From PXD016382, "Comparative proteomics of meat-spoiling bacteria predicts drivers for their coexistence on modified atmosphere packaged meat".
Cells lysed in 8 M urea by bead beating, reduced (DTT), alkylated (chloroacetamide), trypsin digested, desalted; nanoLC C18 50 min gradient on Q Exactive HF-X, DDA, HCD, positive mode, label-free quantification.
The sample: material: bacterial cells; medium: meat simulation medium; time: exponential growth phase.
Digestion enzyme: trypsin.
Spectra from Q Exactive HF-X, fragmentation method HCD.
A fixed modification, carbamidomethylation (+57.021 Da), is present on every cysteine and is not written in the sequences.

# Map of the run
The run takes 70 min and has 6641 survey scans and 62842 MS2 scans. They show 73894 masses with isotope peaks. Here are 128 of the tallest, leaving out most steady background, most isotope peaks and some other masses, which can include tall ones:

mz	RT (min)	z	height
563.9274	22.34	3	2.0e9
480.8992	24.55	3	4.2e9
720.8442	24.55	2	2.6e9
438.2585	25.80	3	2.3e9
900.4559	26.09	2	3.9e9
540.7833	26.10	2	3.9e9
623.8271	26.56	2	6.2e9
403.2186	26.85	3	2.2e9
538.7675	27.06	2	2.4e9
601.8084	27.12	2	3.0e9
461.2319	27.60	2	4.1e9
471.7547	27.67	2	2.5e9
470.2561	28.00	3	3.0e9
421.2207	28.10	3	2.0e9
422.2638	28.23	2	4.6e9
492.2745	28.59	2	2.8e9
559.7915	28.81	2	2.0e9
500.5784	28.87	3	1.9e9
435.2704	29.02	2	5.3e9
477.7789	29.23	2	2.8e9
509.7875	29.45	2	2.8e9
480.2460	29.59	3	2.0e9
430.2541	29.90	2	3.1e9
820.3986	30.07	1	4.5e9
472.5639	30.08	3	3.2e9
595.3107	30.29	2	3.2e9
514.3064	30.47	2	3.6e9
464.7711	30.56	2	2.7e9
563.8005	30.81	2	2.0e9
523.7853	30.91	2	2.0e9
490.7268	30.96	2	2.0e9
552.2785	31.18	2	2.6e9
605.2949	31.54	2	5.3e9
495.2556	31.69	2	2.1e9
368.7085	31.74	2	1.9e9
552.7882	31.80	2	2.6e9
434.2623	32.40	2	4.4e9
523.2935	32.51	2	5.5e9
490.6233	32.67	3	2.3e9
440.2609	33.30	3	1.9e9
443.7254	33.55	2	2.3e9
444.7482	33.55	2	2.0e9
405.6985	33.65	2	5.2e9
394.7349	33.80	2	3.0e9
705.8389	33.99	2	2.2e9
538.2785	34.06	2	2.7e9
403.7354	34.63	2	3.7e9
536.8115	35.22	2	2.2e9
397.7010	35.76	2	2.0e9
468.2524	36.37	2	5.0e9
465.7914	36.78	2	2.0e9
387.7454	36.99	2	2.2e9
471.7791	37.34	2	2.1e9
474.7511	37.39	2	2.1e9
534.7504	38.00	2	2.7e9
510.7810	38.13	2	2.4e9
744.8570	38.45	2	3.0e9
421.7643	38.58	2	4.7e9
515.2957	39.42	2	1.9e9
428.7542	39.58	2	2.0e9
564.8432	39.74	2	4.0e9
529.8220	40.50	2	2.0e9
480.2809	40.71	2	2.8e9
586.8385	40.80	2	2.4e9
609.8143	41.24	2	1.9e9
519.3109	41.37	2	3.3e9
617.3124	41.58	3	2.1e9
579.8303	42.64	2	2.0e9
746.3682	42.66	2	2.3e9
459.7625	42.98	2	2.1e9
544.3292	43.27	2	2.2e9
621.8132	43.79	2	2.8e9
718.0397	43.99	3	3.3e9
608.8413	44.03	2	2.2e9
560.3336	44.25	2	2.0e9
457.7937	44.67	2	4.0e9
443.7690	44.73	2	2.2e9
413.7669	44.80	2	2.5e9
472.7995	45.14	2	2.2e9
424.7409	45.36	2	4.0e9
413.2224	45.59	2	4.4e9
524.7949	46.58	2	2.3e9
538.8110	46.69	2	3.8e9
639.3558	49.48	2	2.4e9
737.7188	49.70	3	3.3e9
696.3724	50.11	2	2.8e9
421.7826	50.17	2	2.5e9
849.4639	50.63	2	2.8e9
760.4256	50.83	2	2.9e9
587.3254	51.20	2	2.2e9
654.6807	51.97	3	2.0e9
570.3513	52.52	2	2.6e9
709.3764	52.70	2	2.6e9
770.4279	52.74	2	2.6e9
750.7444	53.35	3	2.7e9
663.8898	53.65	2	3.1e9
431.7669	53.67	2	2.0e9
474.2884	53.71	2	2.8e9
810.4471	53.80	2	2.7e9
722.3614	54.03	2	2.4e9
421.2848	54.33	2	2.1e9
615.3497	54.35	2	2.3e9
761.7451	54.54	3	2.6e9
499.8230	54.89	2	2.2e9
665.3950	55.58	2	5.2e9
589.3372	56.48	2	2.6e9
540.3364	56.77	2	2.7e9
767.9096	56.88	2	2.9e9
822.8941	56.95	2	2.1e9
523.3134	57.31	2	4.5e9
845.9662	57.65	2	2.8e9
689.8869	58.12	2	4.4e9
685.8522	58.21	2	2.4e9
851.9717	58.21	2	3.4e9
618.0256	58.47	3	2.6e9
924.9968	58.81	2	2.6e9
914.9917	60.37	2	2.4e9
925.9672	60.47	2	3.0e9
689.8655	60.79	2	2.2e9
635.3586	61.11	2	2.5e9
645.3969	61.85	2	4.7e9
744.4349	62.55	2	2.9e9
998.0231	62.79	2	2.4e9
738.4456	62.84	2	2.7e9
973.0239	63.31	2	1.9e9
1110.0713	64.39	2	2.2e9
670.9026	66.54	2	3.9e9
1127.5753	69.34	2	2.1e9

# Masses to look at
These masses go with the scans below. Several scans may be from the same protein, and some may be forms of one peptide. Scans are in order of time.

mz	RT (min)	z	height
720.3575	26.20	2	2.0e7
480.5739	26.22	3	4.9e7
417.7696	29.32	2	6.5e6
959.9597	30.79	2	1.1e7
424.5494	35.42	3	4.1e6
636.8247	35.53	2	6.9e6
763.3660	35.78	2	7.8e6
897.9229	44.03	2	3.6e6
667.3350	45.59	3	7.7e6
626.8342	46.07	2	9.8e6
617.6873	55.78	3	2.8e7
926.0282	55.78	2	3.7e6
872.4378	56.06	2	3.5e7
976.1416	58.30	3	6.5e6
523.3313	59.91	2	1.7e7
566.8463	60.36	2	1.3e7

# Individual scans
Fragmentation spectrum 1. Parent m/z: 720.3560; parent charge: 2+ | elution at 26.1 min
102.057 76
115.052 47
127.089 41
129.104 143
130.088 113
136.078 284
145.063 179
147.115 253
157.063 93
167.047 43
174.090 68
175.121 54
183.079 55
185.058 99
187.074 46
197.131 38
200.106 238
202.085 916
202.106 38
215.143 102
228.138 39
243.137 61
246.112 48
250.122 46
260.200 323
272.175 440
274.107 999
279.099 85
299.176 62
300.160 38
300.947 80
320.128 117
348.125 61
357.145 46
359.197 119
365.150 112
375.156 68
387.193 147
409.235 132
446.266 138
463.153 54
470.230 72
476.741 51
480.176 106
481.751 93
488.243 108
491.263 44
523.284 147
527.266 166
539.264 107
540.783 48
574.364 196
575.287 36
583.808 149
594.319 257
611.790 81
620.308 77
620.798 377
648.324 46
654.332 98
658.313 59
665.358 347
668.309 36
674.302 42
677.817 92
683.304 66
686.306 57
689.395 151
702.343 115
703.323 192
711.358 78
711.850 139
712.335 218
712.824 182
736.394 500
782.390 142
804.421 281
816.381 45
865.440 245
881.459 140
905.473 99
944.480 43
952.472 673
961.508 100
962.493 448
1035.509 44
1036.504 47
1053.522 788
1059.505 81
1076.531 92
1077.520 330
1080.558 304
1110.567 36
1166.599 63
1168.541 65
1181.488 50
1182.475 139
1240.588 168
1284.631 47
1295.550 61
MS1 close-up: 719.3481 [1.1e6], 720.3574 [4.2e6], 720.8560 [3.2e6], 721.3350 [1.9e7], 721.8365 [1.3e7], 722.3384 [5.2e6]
Best match: SGEITSEAAANHPR
Assignment confidence: 0.99
Not ruled out: none
Source protein: protein-serine/threonine phosphatase (RAK27_17170, A0AAW9JXT2)
Identified fragments:
274.107: b3
1053.522: y10
952.472: y9
736.394: y7
272.175: y2
665.358: y6
594.319: y5
865.440: y8
145.063: b2
527.266: y10^2+
583.808: y11^2+
387.193: b4
523.284: y4
711.850: p-NH3^2+
409.235: y3
359.197: a4
488.243: b5
711.358: p-H2O^2+
102.057: Imm-E
470.230: b5-H2O
1168.541: b12
1166.599: y11
686.306: b7-H2O
175.121: y1
476.741: y9^2+
246.112: a3
1036.504: y10-NH3
648.324: y12^2+
1035.509: y10-H2O
300.160: int(GEI)

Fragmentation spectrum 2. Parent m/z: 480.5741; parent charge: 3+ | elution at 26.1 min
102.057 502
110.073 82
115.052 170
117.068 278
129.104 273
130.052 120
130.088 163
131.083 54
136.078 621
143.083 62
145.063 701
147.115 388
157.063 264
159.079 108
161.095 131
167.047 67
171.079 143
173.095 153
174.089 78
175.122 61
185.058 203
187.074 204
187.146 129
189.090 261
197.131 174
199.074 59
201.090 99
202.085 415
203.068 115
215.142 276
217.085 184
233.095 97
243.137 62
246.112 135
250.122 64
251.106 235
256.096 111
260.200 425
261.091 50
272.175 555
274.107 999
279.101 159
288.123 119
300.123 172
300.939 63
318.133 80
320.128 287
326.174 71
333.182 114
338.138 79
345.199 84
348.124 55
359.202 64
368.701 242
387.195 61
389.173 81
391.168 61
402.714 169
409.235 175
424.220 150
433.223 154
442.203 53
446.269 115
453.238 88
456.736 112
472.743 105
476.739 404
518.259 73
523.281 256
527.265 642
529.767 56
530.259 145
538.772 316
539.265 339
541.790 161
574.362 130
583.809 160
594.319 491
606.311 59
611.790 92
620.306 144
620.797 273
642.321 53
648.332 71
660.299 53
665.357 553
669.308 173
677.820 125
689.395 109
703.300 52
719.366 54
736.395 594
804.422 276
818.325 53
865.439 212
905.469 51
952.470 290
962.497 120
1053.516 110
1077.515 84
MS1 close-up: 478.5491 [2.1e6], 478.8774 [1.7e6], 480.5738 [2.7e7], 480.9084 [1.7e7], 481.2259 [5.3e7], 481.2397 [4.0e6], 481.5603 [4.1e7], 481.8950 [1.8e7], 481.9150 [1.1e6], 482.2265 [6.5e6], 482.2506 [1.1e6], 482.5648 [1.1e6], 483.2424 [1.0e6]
The same neutral mass as scan 1, at another charge and at about the same time. Shared peaks include scan 1's y7, y8, y9, y9^2+, y10, y10^2+, y11^2+ and y12^2+.
Best match: SGEITSEAAANHPR
Assignment confidence: 0.99
Not ruled out: none
Source protein: protein-serine/threonine phosphatase (RAK27_17170, A0AAW9JXT2)
Identified fragments:
274.107: b3
145.063: b2
527.265: y10^2+
736.395: y7
272.175: y2
665.357: y6
102.057: Imm-E
594.319: y5
476.739: y9^2+
952.470: y9
117.068: a2
215.142: int(IT)
189.090: int(TS)
523.281: y4
368.701: y7^2+
865.439: y8
187.074: int(GE)
217.085: int(SE)
409.235: y3
197.131: int(IT-H2O)
300.123: int(TSE-H2O)
583.809: y11^2+
433.223: y8^2+
173.095: int(EA-CO)
424.220: y8-H2O^2+
171.079: int(TS-H2O)
246.112: a3
161.095: int(TS-CO)
187.146: int(IT-CO)
288.123: int(SEA)
333.182: y6^2+
256.096: b3-H2O
1053.516: y10
159.079: int(GE-CO)
201.090: int(EA)
110.073: Imm-H
389.173: int(TSEA)
318.133: int(TSE)
518.259: y10-H2O^2+
648.332: y12^2+
243.137: int(EI)
143.083: int(AA)
387.195: b4
175.122: y1
199.074: int(SE-H2O)
719.366: y7-NH3

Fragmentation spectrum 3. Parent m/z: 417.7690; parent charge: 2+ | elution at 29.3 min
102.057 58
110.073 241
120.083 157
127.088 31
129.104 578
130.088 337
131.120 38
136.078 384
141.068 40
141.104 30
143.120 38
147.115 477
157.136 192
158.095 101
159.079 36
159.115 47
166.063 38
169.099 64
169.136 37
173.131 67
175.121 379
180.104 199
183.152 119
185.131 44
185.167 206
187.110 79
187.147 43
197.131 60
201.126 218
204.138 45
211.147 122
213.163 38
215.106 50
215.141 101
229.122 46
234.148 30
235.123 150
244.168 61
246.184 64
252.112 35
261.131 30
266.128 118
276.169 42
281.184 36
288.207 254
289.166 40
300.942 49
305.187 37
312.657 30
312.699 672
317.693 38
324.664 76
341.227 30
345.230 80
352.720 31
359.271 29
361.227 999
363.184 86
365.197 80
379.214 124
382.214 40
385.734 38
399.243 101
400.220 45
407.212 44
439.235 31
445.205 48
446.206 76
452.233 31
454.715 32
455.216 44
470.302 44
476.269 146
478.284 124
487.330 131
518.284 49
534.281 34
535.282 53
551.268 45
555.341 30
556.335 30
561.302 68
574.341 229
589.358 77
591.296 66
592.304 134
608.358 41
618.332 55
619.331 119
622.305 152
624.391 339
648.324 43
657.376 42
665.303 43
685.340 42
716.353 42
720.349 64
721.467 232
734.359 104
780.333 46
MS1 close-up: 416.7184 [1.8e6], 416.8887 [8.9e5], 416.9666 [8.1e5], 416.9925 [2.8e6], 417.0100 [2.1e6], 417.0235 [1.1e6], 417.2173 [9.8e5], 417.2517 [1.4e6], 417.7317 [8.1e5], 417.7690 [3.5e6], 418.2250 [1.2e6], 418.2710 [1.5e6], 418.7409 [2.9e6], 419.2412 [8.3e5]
Best match: LPHQLVK
Assignment confidence: 0.99
Not ruled out: none
Source protein: GTPase HflX (hflX, A0AAW9JKV7)
Identified fragments:
361.227: y6^2+
312.699: y5^2+
129.104: y1-H2O
147.115: y1
624.391: y5
130.088: y1-NH3
110.073: Imm-H
476.269: b4
487.330: y4
379.214: int(HQL)
478.284: int(HQLV)
211.147: b2
183.152: a2
363.184: int(PHQ)
589.358: b5
246.184: y2
244.168: y4^2+
470.302: y4-NH3
359.271: y3

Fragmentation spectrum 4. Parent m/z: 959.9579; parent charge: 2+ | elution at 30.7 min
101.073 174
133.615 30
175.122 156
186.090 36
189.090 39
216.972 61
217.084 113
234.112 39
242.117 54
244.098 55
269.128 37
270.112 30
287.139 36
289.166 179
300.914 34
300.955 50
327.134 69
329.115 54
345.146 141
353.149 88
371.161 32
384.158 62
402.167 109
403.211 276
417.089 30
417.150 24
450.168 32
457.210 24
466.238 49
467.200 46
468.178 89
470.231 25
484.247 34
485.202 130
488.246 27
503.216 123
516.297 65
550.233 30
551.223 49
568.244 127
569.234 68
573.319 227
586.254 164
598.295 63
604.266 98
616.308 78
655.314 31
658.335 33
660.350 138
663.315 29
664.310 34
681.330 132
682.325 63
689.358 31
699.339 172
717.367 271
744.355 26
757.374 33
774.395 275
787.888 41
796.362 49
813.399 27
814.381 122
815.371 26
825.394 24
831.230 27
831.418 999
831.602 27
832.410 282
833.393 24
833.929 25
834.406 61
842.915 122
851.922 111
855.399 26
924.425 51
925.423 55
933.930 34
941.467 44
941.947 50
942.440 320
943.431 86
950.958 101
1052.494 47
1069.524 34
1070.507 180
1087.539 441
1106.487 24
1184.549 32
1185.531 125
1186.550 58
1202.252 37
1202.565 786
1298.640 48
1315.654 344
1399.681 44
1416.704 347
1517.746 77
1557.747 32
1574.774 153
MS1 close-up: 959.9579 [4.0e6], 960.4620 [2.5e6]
Best match: TDQGTTLDQQGGGSGLNNR
Assignment confidence: 0.99
Not ruled out: none
Source protein: GTPase HflX (hflX, A0AAW9JKV7)
Identified fragments:
831.418: y9
1202.565: y12
1087.539: y11
1416.704: y14
1315.654: y13
403.211: y3
774.395: y8
717.367: y7
573.319: y5
1070.507: y11-NH3
289.166: y2
101.073: Imm-Q
699.339: b7-H2O
586.254: b6-H2O
175.122: y1
1574.774: y16
345.146: b3
660.350: y6
485.202: b5-H2O
1185.531: y12-NH3
503.216: b5
842.915: y17-H2O^2+
217.084: b2
851.922: y17^2+
402.167: b4
950.958: p-H2O^2+
604.266: b6
1517.746: y15
327.134: b3-H2O
516.297: y4
384.158: b4-H2O
244.098: int(DQ)
1399.681: y14-NH3
941.467: y10-H2O
787.888: y16^2+
189.090: a2
269.128: int(QGT-H2O)
186.090: int(QG)
287.139: int(QGT)
1069.524: y11-H2O
658.335: y13^2+
757.374: y8-NH3
1184.549: y12-H2O
1557.747: y16-NH3

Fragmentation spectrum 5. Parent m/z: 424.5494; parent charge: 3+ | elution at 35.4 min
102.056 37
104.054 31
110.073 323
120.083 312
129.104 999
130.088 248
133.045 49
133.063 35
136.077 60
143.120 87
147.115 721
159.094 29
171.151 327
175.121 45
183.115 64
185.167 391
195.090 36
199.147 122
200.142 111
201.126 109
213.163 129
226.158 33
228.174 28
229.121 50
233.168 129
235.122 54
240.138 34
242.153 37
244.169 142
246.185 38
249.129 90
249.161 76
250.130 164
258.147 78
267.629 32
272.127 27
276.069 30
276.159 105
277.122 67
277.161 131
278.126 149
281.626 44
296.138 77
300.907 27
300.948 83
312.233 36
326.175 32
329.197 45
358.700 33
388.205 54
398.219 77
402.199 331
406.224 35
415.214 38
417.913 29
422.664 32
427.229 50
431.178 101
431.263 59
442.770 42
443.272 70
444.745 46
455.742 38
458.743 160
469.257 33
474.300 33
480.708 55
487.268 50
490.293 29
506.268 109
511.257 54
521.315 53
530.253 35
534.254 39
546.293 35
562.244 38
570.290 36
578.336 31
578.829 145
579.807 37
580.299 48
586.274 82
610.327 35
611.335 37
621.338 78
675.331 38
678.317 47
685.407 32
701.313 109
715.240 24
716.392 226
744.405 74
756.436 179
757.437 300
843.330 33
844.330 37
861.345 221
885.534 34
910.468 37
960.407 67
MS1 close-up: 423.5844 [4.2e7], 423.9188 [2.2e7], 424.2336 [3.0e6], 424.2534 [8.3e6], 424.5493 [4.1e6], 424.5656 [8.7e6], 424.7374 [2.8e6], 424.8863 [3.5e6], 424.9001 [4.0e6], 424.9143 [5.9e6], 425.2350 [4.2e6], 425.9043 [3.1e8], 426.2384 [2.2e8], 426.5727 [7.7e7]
Best match: LVVVCDGMGGHK
Assignment confidence: 0.90
Not ruled out: none
Source protein: protein-serine/threonine phosphatase (RAK27_17170, A0AAW9JXT2)
Identified fragments:
129.104: y1-H2O
147.115: y1
185.167: a2
110.073: Imm-H
130.088: y1-NH3
861.345: y8
213.163: b2
701.313: y7
431.178: y8^2+
398.219: y4
960.407: y9
480.708: y9^2+
133.045: Imm-C(cam)
312.233: b3
843.330: y8-H2O
422.664: y8-NH3^2+
104.054: Imm-M

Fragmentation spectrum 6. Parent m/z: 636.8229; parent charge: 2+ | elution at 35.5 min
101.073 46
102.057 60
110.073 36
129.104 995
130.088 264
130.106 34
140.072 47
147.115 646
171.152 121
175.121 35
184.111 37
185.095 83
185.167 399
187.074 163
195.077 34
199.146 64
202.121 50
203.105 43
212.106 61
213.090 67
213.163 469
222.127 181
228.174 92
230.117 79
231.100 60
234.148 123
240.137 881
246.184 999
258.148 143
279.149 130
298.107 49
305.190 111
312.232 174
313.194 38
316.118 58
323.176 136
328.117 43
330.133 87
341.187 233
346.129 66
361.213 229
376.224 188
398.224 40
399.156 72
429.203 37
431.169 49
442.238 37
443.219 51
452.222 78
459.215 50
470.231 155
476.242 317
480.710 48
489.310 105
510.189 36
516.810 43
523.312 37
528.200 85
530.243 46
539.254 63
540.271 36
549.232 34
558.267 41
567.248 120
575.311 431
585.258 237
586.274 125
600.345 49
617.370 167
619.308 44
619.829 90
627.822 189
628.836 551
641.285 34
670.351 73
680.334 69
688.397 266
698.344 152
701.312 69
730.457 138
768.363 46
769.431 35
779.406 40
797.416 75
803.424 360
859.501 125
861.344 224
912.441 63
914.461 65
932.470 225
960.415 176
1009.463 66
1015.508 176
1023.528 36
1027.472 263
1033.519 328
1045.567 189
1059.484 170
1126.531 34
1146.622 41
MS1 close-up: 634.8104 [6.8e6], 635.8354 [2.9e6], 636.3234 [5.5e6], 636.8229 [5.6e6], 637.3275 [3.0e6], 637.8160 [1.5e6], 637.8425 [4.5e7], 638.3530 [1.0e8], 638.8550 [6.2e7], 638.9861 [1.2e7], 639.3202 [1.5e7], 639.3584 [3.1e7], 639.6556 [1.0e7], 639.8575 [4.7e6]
Best match: LVVVCDGMGGHK as its M+1 isotope
Assignment confidence: 0.99
Not ruled out: none
Source protein: protein-serine/threonine phosphatase (RAK27_17170, A0AAW9JXT2)
Identified fragments:
129.104: y1-H2O
147.115: y1
213.163: b2
185.167: a2
130.088: y1-NH3
861.344: y8
960.415: y9
312.232: b3
1059.484: y10
701.312: y7
480.710: y9^2+
530.243: y10^2+
398.224: y4
110.073: Imm-H
130.106: y1-H2O isotope

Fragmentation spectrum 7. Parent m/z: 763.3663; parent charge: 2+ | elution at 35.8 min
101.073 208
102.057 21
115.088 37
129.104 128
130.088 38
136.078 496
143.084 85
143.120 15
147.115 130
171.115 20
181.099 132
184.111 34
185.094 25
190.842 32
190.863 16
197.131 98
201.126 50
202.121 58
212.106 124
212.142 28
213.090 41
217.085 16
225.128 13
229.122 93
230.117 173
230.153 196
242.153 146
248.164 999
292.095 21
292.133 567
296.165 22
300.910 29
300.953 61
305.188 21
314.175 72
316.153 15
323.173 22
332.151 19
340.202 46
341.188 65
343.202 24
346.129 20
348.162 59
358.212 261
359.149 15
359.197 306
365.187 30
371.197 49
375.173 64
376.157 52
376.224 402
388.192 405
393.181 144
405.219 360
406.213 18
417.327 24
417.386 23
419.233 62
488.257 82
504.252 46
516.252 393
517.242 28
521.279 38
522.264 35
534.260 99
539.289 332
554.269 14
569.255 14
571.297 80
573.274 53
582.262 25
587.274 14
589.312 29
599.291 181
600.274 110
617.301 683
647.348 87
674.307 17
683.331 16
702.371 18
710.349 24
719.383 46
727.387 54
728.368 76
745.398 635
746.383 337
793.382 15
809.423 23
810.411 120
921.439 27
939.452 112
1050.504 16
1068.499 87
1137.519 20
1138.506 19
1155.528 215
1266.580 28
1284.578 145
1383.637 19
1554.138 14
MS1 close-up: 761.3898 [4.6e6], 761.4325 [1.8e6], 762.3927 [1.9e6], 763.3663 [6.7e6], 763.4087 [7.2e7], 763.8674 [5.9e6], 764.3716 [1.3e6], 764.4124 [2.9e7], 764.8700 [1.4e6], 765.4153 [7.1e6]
Best match: AAVESEEYLDNGTK
Assignment confidence: 0.99
Not ruled out: none
Source protein: GTPase HflX (hflX, A0AAW9JKV7)
Identified fragments:
248.164: y2
136.078: Imm-Y
516.252: y5-H2O
1155.528: y10
230.153: y2-H2O
242.153: b3
1284.578: y11
147.115: y1
129.104: y1-H2O
810.411: y7
939.452: y8
534.260: y5
1068.499: y9
647.348: y6
143.084: b2
419.233: y4
371.197: b4
130.088: y1-NH3
115.088: a2
1266.580: y11-H2O
921.439: y8-H2O
343.202: a4
305.188: y3
102.057: Imm-E
1137.519: y10-H2O
346.129: int(ESE)
1383.637: y12
1138.506: y10-NH3
316.153: int(VES)
793.382: y7-NH3
587.274: b6

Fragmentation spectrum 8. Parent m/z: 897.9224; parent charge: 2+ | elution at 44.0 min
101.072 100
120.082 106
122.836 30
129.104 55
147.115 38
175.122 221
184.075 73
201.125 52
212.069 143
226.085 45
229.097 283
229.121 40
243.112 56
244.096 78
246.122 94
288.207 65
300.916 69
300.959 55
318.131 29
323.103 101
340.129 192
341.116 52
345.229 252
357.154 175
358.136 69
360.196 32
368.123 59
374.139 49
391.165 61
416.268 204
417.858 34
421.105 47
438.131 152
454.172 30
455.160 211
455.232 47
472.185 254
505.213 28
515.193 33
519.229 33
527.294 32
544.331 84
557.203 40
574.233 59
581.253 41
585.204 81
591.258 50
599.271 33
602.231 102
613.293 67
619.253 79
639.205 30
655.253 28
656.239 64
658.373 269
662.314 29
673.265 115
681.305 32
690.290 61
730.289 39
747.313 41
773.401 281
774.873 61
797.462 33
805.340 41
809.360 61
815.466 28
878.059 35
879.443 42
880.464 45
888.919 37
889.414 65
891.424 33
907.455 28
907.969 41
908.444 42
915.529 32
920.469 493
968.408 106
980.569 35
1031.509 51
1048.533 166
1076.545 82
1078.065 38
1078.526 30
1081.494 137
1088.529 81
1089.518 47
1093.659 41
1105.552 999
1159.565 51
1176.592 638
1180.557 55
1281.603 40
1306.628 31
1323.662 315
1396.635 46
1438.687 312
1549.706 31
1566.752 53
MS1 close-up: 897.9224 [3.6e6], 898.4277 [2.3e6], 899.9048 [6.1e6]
Best match: NNQDFAGQFDNQAGLR
Assignment confidence: 0.99
Not ruled out: none
Source protein: protein-serine/threonine phosphatase (RAK27_17170, A0AAW9JXT2)
Identified fragments:
1105.552: y10
1176.592: y11
920.469: y8
1323.662: y12
1438.687: y13
229.097: b2
773.401: y7
658.373: y6
472.185: b4
345.229: y3
175.122: y1
455.160: b4-NH3
416.268: y4
340.129: b3-NH3
357.154: b3
1048.533: y9
212.069: b2-NH3
673.265: b6-NH3
120.082: Imm-F
602.231: b5-NH3
101.072: Imm-Q
544.331: y5
1088.529: y10-NH3
619.253: b5
244.096: int(QD)
288.207: y2
889.414: p-NH3^2+
391.165: int(QDF)
774.873: y14-H2O^2+
690.290: b6
243.112: int(NQ)
1566.752: y14
1031.509: y9-NH3
1159.565: y11-NH3
591.258: a5
747.313: b7
730.289: b7-NH3
888.919: p-H2O^2+
527.294: y5-NH3
1306.628: y12-NH3
454.172: b4-H2O
505.213: int(NQDF)

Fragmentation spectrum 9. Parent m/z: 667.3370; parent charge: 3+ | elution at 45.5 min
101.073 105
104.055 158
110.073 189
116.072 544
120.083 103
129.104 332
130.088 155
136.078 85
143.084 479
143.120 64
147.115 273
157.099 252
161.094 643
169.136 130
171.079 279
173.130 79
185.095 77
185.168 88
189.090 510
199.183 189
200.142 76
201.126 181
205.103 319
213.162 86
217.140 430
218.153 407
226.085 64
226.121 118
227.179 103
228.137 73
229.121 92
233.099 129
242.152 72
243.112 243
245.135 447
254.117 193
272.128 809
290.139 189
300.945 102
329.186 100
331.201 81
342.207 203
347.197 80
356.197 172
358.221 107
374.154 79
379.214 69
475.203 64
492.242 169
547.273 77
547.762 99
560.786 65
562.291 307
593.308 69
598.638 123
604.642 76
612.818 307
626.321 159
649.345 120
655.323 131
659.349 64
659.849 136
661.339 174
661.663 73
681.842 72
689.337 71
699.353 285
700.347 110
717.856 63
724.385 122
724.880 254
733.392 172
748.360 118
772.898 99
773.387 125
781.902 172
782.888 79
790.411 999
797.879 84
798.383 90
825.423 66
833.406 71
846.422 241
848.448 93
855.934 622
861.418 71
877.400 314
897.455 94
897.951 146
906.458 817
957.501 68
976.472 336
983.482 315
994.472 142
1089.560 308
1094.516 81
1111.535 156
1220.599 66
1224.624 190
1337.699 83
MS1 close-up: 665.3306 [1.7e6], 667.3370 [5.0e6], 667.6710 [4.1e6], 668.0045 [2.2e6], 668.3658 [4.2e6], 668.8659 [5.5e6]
Best match: STTMNQLLQHFHSQEAK
Assignment confidence: 0.99
Not ruled out: none
Source protein: GTPase HflX (hflX, A0AAW9JKV7)
Identified fragments:
790.411: y13^2+
906.458: y15^2+
272.128: b3-H2O
161.094: a2
855.934: y14^2+
189.090: b2
218.153: y2
129.104: y1-H2O
205.103: int(TM-CO)
983.482: y8
562.291: y5
612.818: y10^2+
699.353: y6
171.079: b2-H2O
147.115: y1
724.880: y12-NH3^2+
243.112: int(NQ)
846.422: y7
1224.624: y10
110.073: Imm-H
199.183: int(LL-CO)
290.139: b3
201.126: y2-NH3
356.197: int(NQL)
733.392: y12^2+
781.902: y13-NH3^2+
492.242: y8^2+
104.055: Imm-M
1111.535: y9
130.088: y1-NH3
897.951: y15-NH3^2+
233.099: int(TM)
724.385: y12-H2O^2+
101.073: Imm-Q
120.083: Imm-F
227.179: int(LL)
329.186: y3-H2O
547.762: y9-NH3^2+
897.455: y15-H2O^2+
1094.516: y9-NH3
347.197: y3
374.154: int(MNQ)
547.273: y9-H2O^2+
200.142: y2-H2O
604.642: y15^3+
661.663: p-NH3^3+
242.152: int(QL)
379.214: int(LQH)
475.203: int(TMNQ)
Looks chimeric with: IMIVEDDETIR, charge 2, m/z 667.35; its peaks: b2 245.135, b3 358.221, y6 748.360, y7 877.400, y8 976.472, y9 1089.560, y10 1220.599

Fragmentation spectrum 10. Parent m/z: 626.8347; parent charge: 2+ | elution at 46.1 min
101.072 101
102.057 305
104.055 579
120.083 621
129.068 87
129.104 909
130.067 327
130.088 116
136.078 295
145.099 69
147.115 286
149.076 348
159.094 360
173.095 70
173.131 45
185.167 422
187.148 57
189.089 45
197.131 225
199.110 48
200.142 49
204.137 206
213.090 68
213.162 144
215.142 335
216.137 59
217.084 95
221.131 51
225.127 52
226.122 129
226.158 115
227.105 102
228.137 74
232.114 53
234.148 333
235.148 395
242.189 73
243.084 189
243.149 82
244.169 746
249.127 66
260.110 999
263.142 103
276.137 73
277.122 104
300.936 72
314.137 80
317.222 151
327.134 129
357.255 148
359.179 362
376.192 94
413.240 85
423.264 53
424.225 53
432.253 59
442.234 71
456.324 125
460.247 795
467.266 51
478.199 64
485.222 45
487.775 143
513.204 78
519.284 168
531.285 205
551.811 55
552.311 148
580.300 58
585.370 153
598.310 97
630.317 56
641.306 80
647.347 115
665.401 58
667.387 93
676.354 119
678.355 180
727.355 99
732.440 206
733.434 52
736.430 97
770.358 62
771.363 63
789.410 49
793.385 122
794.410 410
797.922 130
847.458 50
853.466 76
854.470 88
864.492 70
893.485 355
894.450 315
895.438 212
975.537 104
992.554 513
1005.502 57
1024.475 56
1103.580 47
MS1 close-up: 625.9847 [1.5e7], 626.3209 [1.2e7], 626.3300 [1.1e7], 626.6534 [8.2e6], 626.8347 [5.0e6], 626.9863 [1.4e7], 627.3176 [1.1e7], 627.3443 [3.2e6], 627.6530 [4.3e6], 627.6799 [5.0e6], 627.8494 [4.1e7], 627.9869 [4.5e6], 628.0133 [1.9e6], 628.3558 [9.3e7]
Best match: MQVVFQSDIGK as its M+1 isotope
Assignment confidence: 0.99
Not ruled out: none
Source protein: protein-serine/threonine phosphatase (RAK27_17170, A0AAW9JXT2)
Identified fragments:
260.110: b2
129.104: y1-H2O
120.083: Imm-F
104.055: Imm-M
992.554: y9
794.410: y7
359.179: b3
893.485: y8
147.115: y1
204.137: y2
243.084: b2-NH3
519.284: y5
317.222: y3
552.311: y10-H2O^2+ isotope
487.775: y9-H2O^2+
130.088: y1-NH3
647.347: y6
101.072: Imm-Q
478.199: int(FQSD)
432.253: y4
630.317: y6-NH3
551.811: y10-H2O^2+
232.114: a2
1103.580: y10-NH3

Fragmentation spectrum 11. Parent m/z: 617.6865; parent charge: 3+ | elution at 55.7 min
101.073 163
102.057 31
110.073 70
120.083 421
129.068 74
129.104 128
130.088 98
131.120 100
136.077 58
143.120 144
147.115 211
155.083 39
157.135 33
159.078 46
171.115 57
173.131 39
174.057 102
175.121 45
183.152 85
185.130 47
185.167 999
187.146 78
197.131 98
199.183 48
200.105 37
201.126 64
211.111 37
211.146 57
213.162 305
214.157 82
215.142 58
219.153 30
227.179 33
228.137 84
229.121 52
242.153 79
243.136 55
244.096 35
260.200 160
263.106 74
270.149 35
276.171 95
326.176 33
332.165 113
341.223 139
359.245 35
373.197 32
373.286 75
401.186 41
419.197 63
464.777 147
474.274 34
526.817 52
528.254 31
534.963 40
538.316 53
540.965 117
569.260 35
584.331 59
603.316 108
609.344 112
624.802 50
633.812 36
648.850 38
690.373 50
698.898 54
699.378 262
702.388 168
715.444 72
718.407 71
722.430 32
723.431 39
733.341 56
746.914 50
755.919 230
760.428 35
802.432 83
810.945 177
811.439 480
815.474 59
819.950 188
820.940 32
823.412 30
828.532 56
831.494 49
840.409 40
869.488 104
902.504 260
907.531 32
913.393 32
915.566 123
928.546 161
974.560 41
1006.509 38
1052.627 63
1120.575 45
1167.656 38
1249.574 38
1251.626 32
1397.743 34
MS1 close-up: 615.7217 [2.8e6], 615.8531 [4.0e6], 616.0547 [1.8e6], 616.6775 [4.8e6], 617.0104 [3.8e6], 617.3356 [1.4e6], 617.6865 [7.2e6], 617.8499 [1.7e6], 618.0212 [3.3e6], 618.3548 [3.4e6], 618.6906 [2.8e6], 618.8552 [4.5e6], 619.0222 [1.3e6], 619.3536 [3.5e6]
Best match: LVQLTEDHSLVNELLK
Assignment confidence: 0.99
Not ruled out: none
Source protein: protein-serine/threonine phosphatase (RAK27_17170, A0AAW9JXT2)
Identified fragments:
185.167: a2
811.439: y14-NH3^2+
213.162: b2
699.378: y12^2+
755.919: y13^2+
147.115: y1
819.950: y14^2+
810.945: y14-H2O^2+
101.073: Imm-Q
260.200: y2
341.223: b3
129.104: y1-H2O
915.566: y8
609.344: b11-H2O^2+
869.488: y15^2+
197.131: int(LT-H2O)
130.088: y1-NH3
228.137: int(VQ)
214.157: int(QL-CO)
242.153: int(QL)
187.146: y3^2+
373.286: y3
715.444: y6
110.073: Imm-H
201.126: int(SL)
1052.627: y9
584.331: y10^2+
215.142: int(LT)
828.532: y7
243.136: int(EL)
526.817: y9^2+
690.373: y12-H2O^2+
746.914: y13-H2O^2+
199.183: int(LL-CO)
173.131: int(SL-CO)
1006.509: b9-NH3
648.850: y11^2+
1167.656: y10
244.096: int(NE)
1397.743: y12
227.179: int(LL)
102.057: Imm-E

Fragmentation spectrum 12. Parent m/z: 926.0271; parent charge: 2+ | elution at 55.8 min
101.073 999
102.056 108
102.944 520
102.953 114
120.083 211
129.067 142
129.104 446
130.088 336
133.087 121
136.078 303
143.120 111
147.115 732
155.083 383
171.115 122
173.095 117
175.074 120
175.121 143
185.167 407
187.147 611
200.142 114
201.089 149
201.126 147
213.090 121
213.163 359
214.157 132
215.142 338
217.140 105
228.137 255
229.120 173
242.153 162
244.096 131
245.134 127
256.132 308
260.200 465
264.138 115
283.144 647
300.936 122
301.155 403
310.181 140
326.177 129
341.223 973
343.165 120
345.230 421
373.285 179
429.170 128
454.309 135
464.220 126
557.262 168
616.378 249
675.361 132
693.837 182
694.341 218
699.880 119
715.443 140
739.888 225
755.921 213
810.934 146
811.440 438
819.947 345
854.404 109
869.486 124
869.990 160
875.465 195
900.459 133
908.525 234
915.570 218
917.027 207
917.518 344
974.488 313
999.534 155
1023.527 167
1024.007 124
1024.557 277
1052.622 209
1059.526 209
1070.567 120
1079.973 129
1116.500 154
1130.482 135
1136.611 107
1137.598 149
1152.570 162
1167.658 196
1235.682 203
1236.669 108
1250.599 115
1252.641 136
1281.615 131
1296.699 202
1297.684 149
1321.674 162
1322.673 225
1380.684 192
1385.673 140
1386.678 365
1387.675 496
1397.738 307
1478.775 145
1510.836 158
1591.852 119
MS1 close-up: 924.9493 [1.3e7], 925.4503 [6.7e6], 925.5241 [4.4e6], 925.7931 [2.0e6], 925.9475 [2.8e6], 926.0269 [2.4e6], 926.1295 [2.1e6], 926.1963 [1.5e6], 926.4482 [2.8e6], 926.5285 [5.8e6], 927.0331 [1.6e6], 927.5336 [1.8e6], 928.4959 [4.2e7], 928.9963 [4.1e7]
The same neutral mass as scan 11, at another charge and at about the same time. Recurring here: that scan's y6, y8, y9, y10, y12, y13^2+, y14^2+ and y15^2+.
Best match: LVQLTEDHSLVNELLK
Assignment confidence: 0.99
Not ruled out: none
Source protein: protein-serine/threonine phosphatase (RAK27_17170, A0AAW9JXT2)
Identified fragments:
101.073: Imm-Q
341.223: b3
147.115: y1
260.200: y2
129.104: y1-H2O
811.440: y14-NH3^2+
185.167: a2
213.163: b2
819.947: y14^2+
917.518: p-NH3^2+
130.088: y1-NH3
1397.738: y12
616.378: y5
739.888: b13^2+
915.570: y8
755.921: y13^2+
1052.622: y9
917.027: p-H2O^2+
1235.682: b11
1296.699: y11
1167.658: y10
373.285: y3
1023.527: b9
869.990: y15^2+ isotope
1510.836: y13
810.934: y14-H2O^2+
1478.775: b13
715.443: y6
454.309: b4
675.361: b12^2+
869.486: y15^2+
343.165: int(VNE)
1591.852: b14
102.056: Imm-E
1136.611: b10

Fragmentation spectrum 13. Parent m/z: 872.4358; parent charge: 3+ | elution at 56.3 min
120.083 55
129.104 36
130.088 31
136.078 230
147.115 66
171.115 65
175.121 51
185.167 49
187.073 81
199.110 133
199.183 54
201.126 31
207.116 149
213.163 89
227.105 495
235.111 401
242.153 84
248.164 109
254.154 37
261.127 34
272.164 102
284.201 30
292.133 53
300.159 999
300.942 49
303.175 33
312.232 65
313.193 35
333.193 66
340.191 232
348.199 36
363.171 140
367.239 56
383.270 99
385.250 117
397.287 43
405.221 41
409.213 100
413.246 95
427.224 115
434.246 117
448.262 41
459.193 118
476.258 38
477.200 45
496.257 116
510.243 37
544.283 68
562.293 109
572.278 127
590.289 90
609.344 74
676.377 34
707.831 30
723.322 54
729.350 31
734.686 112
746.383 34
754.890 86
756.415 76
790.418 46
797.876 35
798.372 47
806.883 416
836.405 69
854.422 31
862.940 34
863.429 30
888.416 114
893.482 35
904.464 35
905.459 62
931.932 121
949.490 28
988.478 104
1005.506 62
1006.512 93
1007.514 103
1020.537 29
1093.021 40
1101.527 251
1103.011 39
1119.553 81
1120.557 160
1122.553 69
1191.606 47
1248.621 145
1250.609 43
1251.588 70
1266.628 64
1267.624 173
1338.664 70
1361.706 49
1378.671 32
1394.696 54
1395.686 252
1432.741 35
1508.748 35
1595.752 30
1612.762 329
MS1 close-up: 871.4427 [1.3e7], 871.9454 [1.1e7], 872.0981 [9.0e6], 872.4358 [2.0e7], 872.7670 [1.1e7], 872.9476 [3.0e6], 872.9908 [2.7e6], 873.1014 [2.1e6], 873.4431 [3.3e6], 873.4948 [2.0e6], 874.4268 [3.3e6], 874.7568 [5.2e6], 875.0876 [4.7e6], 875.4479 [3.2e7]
Best match: ADLIPEISYPTYEDNHFIYSAR as its M+1 isotope
Assignment confidence: 0.99
Not ruled out: none
Source protein: GTPase HflX (hflX, A0AAW9JKV7)
Identified fragments:
300.159: b3
806.883: y13^2+
1612.762: y13
1101.527: y18^2+
340.191: int(IPE)
136.078: Imm-Y
931.932: y15^2+
385.250: a4
496.257: y4
427.224: int(PEIS)
888.416: y14^2+
988.478: y16^2+
1007.514: y8
272.164: a3
413.246: b4
590.289: int(PEISY)
187.073: b2
756.415: y6
609.344: y5
1251.588: y10
1122.553: y9
333.193: y3
120.083: Imm-F
175.121: y1
798.372: y13-NH3^2+
1093.021: y18-NH3^2+
893.482: y7
797.876: y13-H2O^2+
707.831: y11^2+

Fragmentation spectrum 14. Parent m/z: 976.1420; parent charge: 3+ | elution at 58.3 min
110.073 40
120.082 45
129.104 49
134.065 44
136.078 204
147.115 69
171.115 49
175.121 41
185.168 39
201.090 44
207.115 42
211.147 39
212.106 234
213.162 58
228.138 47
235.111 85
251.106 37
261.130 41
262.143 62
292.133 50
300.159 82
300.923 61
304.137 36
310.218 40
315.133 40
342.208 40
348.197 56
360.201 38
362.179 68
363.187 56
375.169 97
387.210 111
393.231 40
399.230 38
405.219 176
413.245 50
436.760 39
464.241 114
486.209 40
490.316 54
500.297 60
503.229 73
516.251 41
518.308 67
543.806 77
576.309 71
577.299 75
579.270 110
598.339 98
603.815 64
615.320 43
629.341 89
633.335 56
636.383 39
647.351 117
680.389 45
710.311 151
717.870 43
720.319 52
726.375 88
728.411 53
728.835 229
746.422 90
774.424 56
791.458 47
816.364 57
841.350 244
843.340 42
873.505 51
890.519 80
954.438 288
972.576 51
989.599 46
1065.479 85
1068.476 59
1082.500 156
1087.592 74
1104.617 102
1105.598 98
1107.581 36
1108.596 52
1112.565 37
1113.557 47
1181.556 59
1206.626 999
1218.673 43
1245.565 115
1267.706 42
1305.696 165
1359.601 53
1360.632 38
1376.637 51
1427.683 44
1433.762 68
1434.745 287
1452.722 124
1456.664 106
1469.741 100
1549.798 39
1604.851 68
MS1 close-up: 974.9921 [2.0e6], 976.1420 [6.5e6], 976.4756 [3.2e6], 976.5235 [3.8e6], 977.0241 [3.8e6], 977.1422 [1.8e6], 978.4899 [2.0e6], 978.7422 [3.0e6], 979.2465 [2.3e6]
Best match: QADLLIHVVDYSDPNYQLMMDTTDK as its M+1 isotope
Assignment confidence: 0.99
Not ruled out: none
Source protein: GTPase HflX (hflX, A0AAW9JKV7)
Identified fragments:
954.438: y8
841.350: y7
728.835: y12^2+
136.078: Imm-Y
405.219: int(YQL)
1082.500: y9
710.311: y6
1452.722: b13-NH3
1245.565: y10
464.241: y4
579.270: y5
1456.664: y12
1104.617: b10
1469.741: b13
375.169: int(PNY)
726.375: b13-H2O^2+
1065.479: y9-NH3
300.159: int(ADL)
890.519: b8
543.806: b10-H2O^2+
1087.592: b10-NH3
503.229: int(PNYQ)
147.115: y1
262.143: y2
363.187: y3
774.424: b7-NH3
1359.601: y11
720.319: y12-NH3^2+
413.245: int(ADLL)
129.104: y1-H2O
989.599: b9
315.133: b3
342.208: int(DLL)
110.073: Imm-H
436.760: b8-H2O^2+
636.383: b6-H2O

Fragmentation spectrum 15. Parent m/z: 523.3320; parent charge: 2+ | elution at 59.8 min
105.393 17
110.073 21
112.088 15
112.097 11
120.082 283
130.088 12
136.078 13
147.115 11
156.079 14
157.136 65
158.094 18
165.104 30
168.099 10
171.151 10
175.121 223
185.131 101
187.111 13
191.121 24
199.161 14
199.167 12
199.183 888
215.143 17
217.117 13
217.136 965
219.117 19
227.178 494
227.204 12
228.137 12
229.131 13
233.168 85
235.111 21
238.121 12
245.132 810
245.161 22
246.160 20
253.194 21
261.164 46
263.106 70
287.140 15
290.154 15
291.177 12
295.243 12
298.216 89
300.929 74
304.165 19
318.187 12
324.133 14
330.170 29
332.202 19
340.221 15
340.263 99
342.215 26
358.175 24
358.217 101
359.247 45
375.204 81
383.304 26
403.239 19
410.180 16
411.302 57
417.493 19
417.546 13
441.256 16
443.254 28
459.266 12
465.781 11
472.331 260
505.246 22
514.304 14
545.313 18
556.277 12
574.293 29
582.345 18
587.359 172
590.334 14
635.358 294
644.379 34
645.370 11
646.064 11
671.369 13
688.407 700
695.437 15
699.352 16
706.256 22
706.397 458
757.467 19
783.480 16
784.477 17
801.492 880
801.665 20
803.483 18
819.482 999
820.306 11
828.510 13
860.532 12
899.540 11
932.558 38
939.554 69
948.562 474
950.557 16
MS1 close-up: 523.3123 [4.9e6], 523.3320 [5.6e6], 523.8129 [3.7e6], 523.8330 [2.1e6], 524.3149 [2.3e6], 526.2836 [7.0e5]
Best match: LILAIFAER
Assignment confidence: 0.99
Not ruled out: none
Source protein: GTPase HflX (hflX, A0AAW9JKV7)
Identified fragments:
819.482: y7
199.183: a2
227.178: b2
706.397: y6
635.358: y5
120.082: Imm-F
175.121: y1
340.263: b3
298.216: int(ILA)
375.204: y3
411.302: b4
383.304: a4
358.175: y3-NH3
505.246: y4-NH3
304.165: y2
332.202: int(AIF)
403.239: int(AIFA)
158.094: y1-NH3
287.140: y2-NH3
112.088: Imm-R-NH3
318.187: y5^2+
Looks chimeric with: PFITDILAR, charge 2, m/z 523.31; its peaks: b2 245.132, y2 246.160, b3 358.217, y3 359.247, b4 459.266, y4 472.331, b5 574.293, y5 587.359, y6 688.407, y7 801.492, y8 948.562

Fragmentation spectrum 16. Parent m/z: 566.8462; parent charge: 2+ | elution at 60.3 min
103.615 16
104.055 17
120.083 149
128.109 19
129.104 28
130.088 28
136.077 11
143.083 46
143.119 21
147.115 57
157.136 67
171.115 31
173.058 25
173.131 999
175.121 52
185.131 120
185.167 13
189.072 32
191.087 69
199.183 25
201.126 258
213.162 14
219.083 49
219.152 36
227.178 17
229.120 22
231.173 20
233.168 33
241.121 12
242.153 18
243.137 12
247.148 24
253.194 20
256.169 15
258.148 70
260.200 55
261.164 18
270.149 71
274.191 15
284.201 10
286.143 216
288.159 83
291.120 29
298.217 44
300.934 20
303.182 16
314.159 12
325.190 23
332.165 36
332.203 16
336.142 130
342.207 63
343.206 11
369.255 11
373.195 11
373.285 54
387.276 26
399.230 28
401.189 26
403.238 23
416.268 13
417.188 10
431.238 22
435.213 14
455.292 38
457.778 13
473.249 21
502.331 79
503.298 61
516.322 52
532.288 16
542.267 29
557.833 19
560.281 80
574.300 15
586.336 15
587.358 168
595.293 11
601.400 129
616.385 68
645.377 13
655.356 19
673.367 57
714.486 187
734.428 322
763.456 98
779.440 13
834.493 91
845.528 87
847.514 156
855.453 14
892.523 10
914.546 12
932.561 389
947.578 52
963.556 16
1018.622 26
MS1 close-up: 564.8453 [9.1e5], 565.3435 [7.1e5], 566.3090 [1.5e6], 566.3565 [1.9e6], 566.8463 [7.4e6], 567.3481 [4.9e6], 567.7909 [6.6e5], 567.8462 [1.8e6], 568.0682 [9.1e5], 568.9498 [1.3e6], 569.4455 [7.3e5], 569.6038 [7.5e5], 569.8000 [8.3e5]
Best match: SLSMLVEIIK
Assignment confidence: 0.99
Not ruled out: none
Source protein: GTPase HflX (hflX, A0AAW9JKV7)
Identified fragments:
173.131: a2
932.561: y8
201.126: b2
714.486: y6
601.400: y5
845.528: y7
288.159: b3
502.331: y4
270.149: b3-H2O
191.087: int(SM-CO)
342.207: int(LVE)
147.115: y1
260.200: y2
373.285: y3
219.083: int(SM)
455.292: int(LVEI)
129.104: y1-H2O
130.088: y1-NH3
401.189: b4-H2O
199.183: int(II-CO)
229.120: int(VE)
431.238: int(SMLV)
473.249: int(MLVE)
557.833: p-H2O^2+
104.055: Imm-M
227.178: int(II)
532.288: b5
213.162: int(LV)
185.167: int(LV-CO)
457.778: y8-H2O^2+
243.137: int(EI)
914.546: y8-H2O
Looks chimeric with: DGLLFAEIVR, charge 2, m/z 566.83; its peaks: b2 173.058, y1 175.121, y2 274.191, b3 286.143, y3 387.276, b4 399.230, y4 516.322, y5 587.358, y6 734.428, y7 847.514

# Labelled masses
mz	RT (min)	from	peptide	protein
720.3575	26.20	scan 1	SGEITSEAAANHPR	protein-serine/threonine phosphatase (A0AAW9JXT2)
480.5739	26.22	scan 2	SGEITSEAAANHPR	protein-serine/threonine phosphatase (A0AAW9JXT2)
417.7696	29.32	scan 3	LPHQLVK	hflX
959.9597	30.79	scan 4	TDQGTTLDQQGGGSGLNNR	hflX
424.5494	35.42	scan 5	LVVVCDGMGGHK	protein-serine/threonine phosphatase (A0AAW9JXT2)
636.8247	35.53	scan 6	LVVVCDGMGGHK as its M+1 isotope	protein-serine/threonine phosphatase (A0AAW9JXT2)
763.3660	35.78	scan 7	AAVESEEYLDNGTK	hflX
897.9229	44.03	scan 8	NNQDFAGQFDNQAGLR	protein-serine/threonine phosphatase (A0AAW9JXT2)
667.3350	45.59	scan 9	STTMNQLLQHFHSQEAK	hflX
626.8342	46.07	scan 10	MQVVFQSDIGK as its M+1 isotope	protein-serine/threonine phosphatase (A0AAW9JXT2)
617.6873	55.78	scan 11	LVQLTEDHSLVNELLK	protein-serine/threonine phosphatase (A0AAW9JXT2)
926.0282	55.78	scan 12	LVQLTEDHSLVNELLK	protein-serine/threonine phosphatase (A0AAW9JXT2)
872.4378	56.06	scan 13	ADLIPEISYPTYEDNHFIYSAR as its M+1 isotope	hflX
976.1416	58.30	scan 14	QADLLIHVVDYSDPNYQLMMDTTDK as its M+1 isotope	hflX
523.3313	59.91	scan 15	LILAIFAER	hflX
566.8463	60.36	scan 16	SLSMLVEIIK	hflX

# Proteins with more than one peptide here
- Scans 1, 2, 5, 6, 8, 10, 11 and 12: 5 peptides of protein-serine/threonine phosphatase (RAK27_17170, A0AAW9JXT2). These scans cover residues 1-11, 15-42 and 130-159 of its 247 residues.
- Scans 3, 4, 7, 9, 13, 14, 15 and 16: 8 peptides of GTPase HflX (hflX, A0AAW9JKV7). These scans cover residues 100-108, 132-150, 208-224, 263-269, 280-304, 323-344, 348-357 and 386-399 of its 420 residues.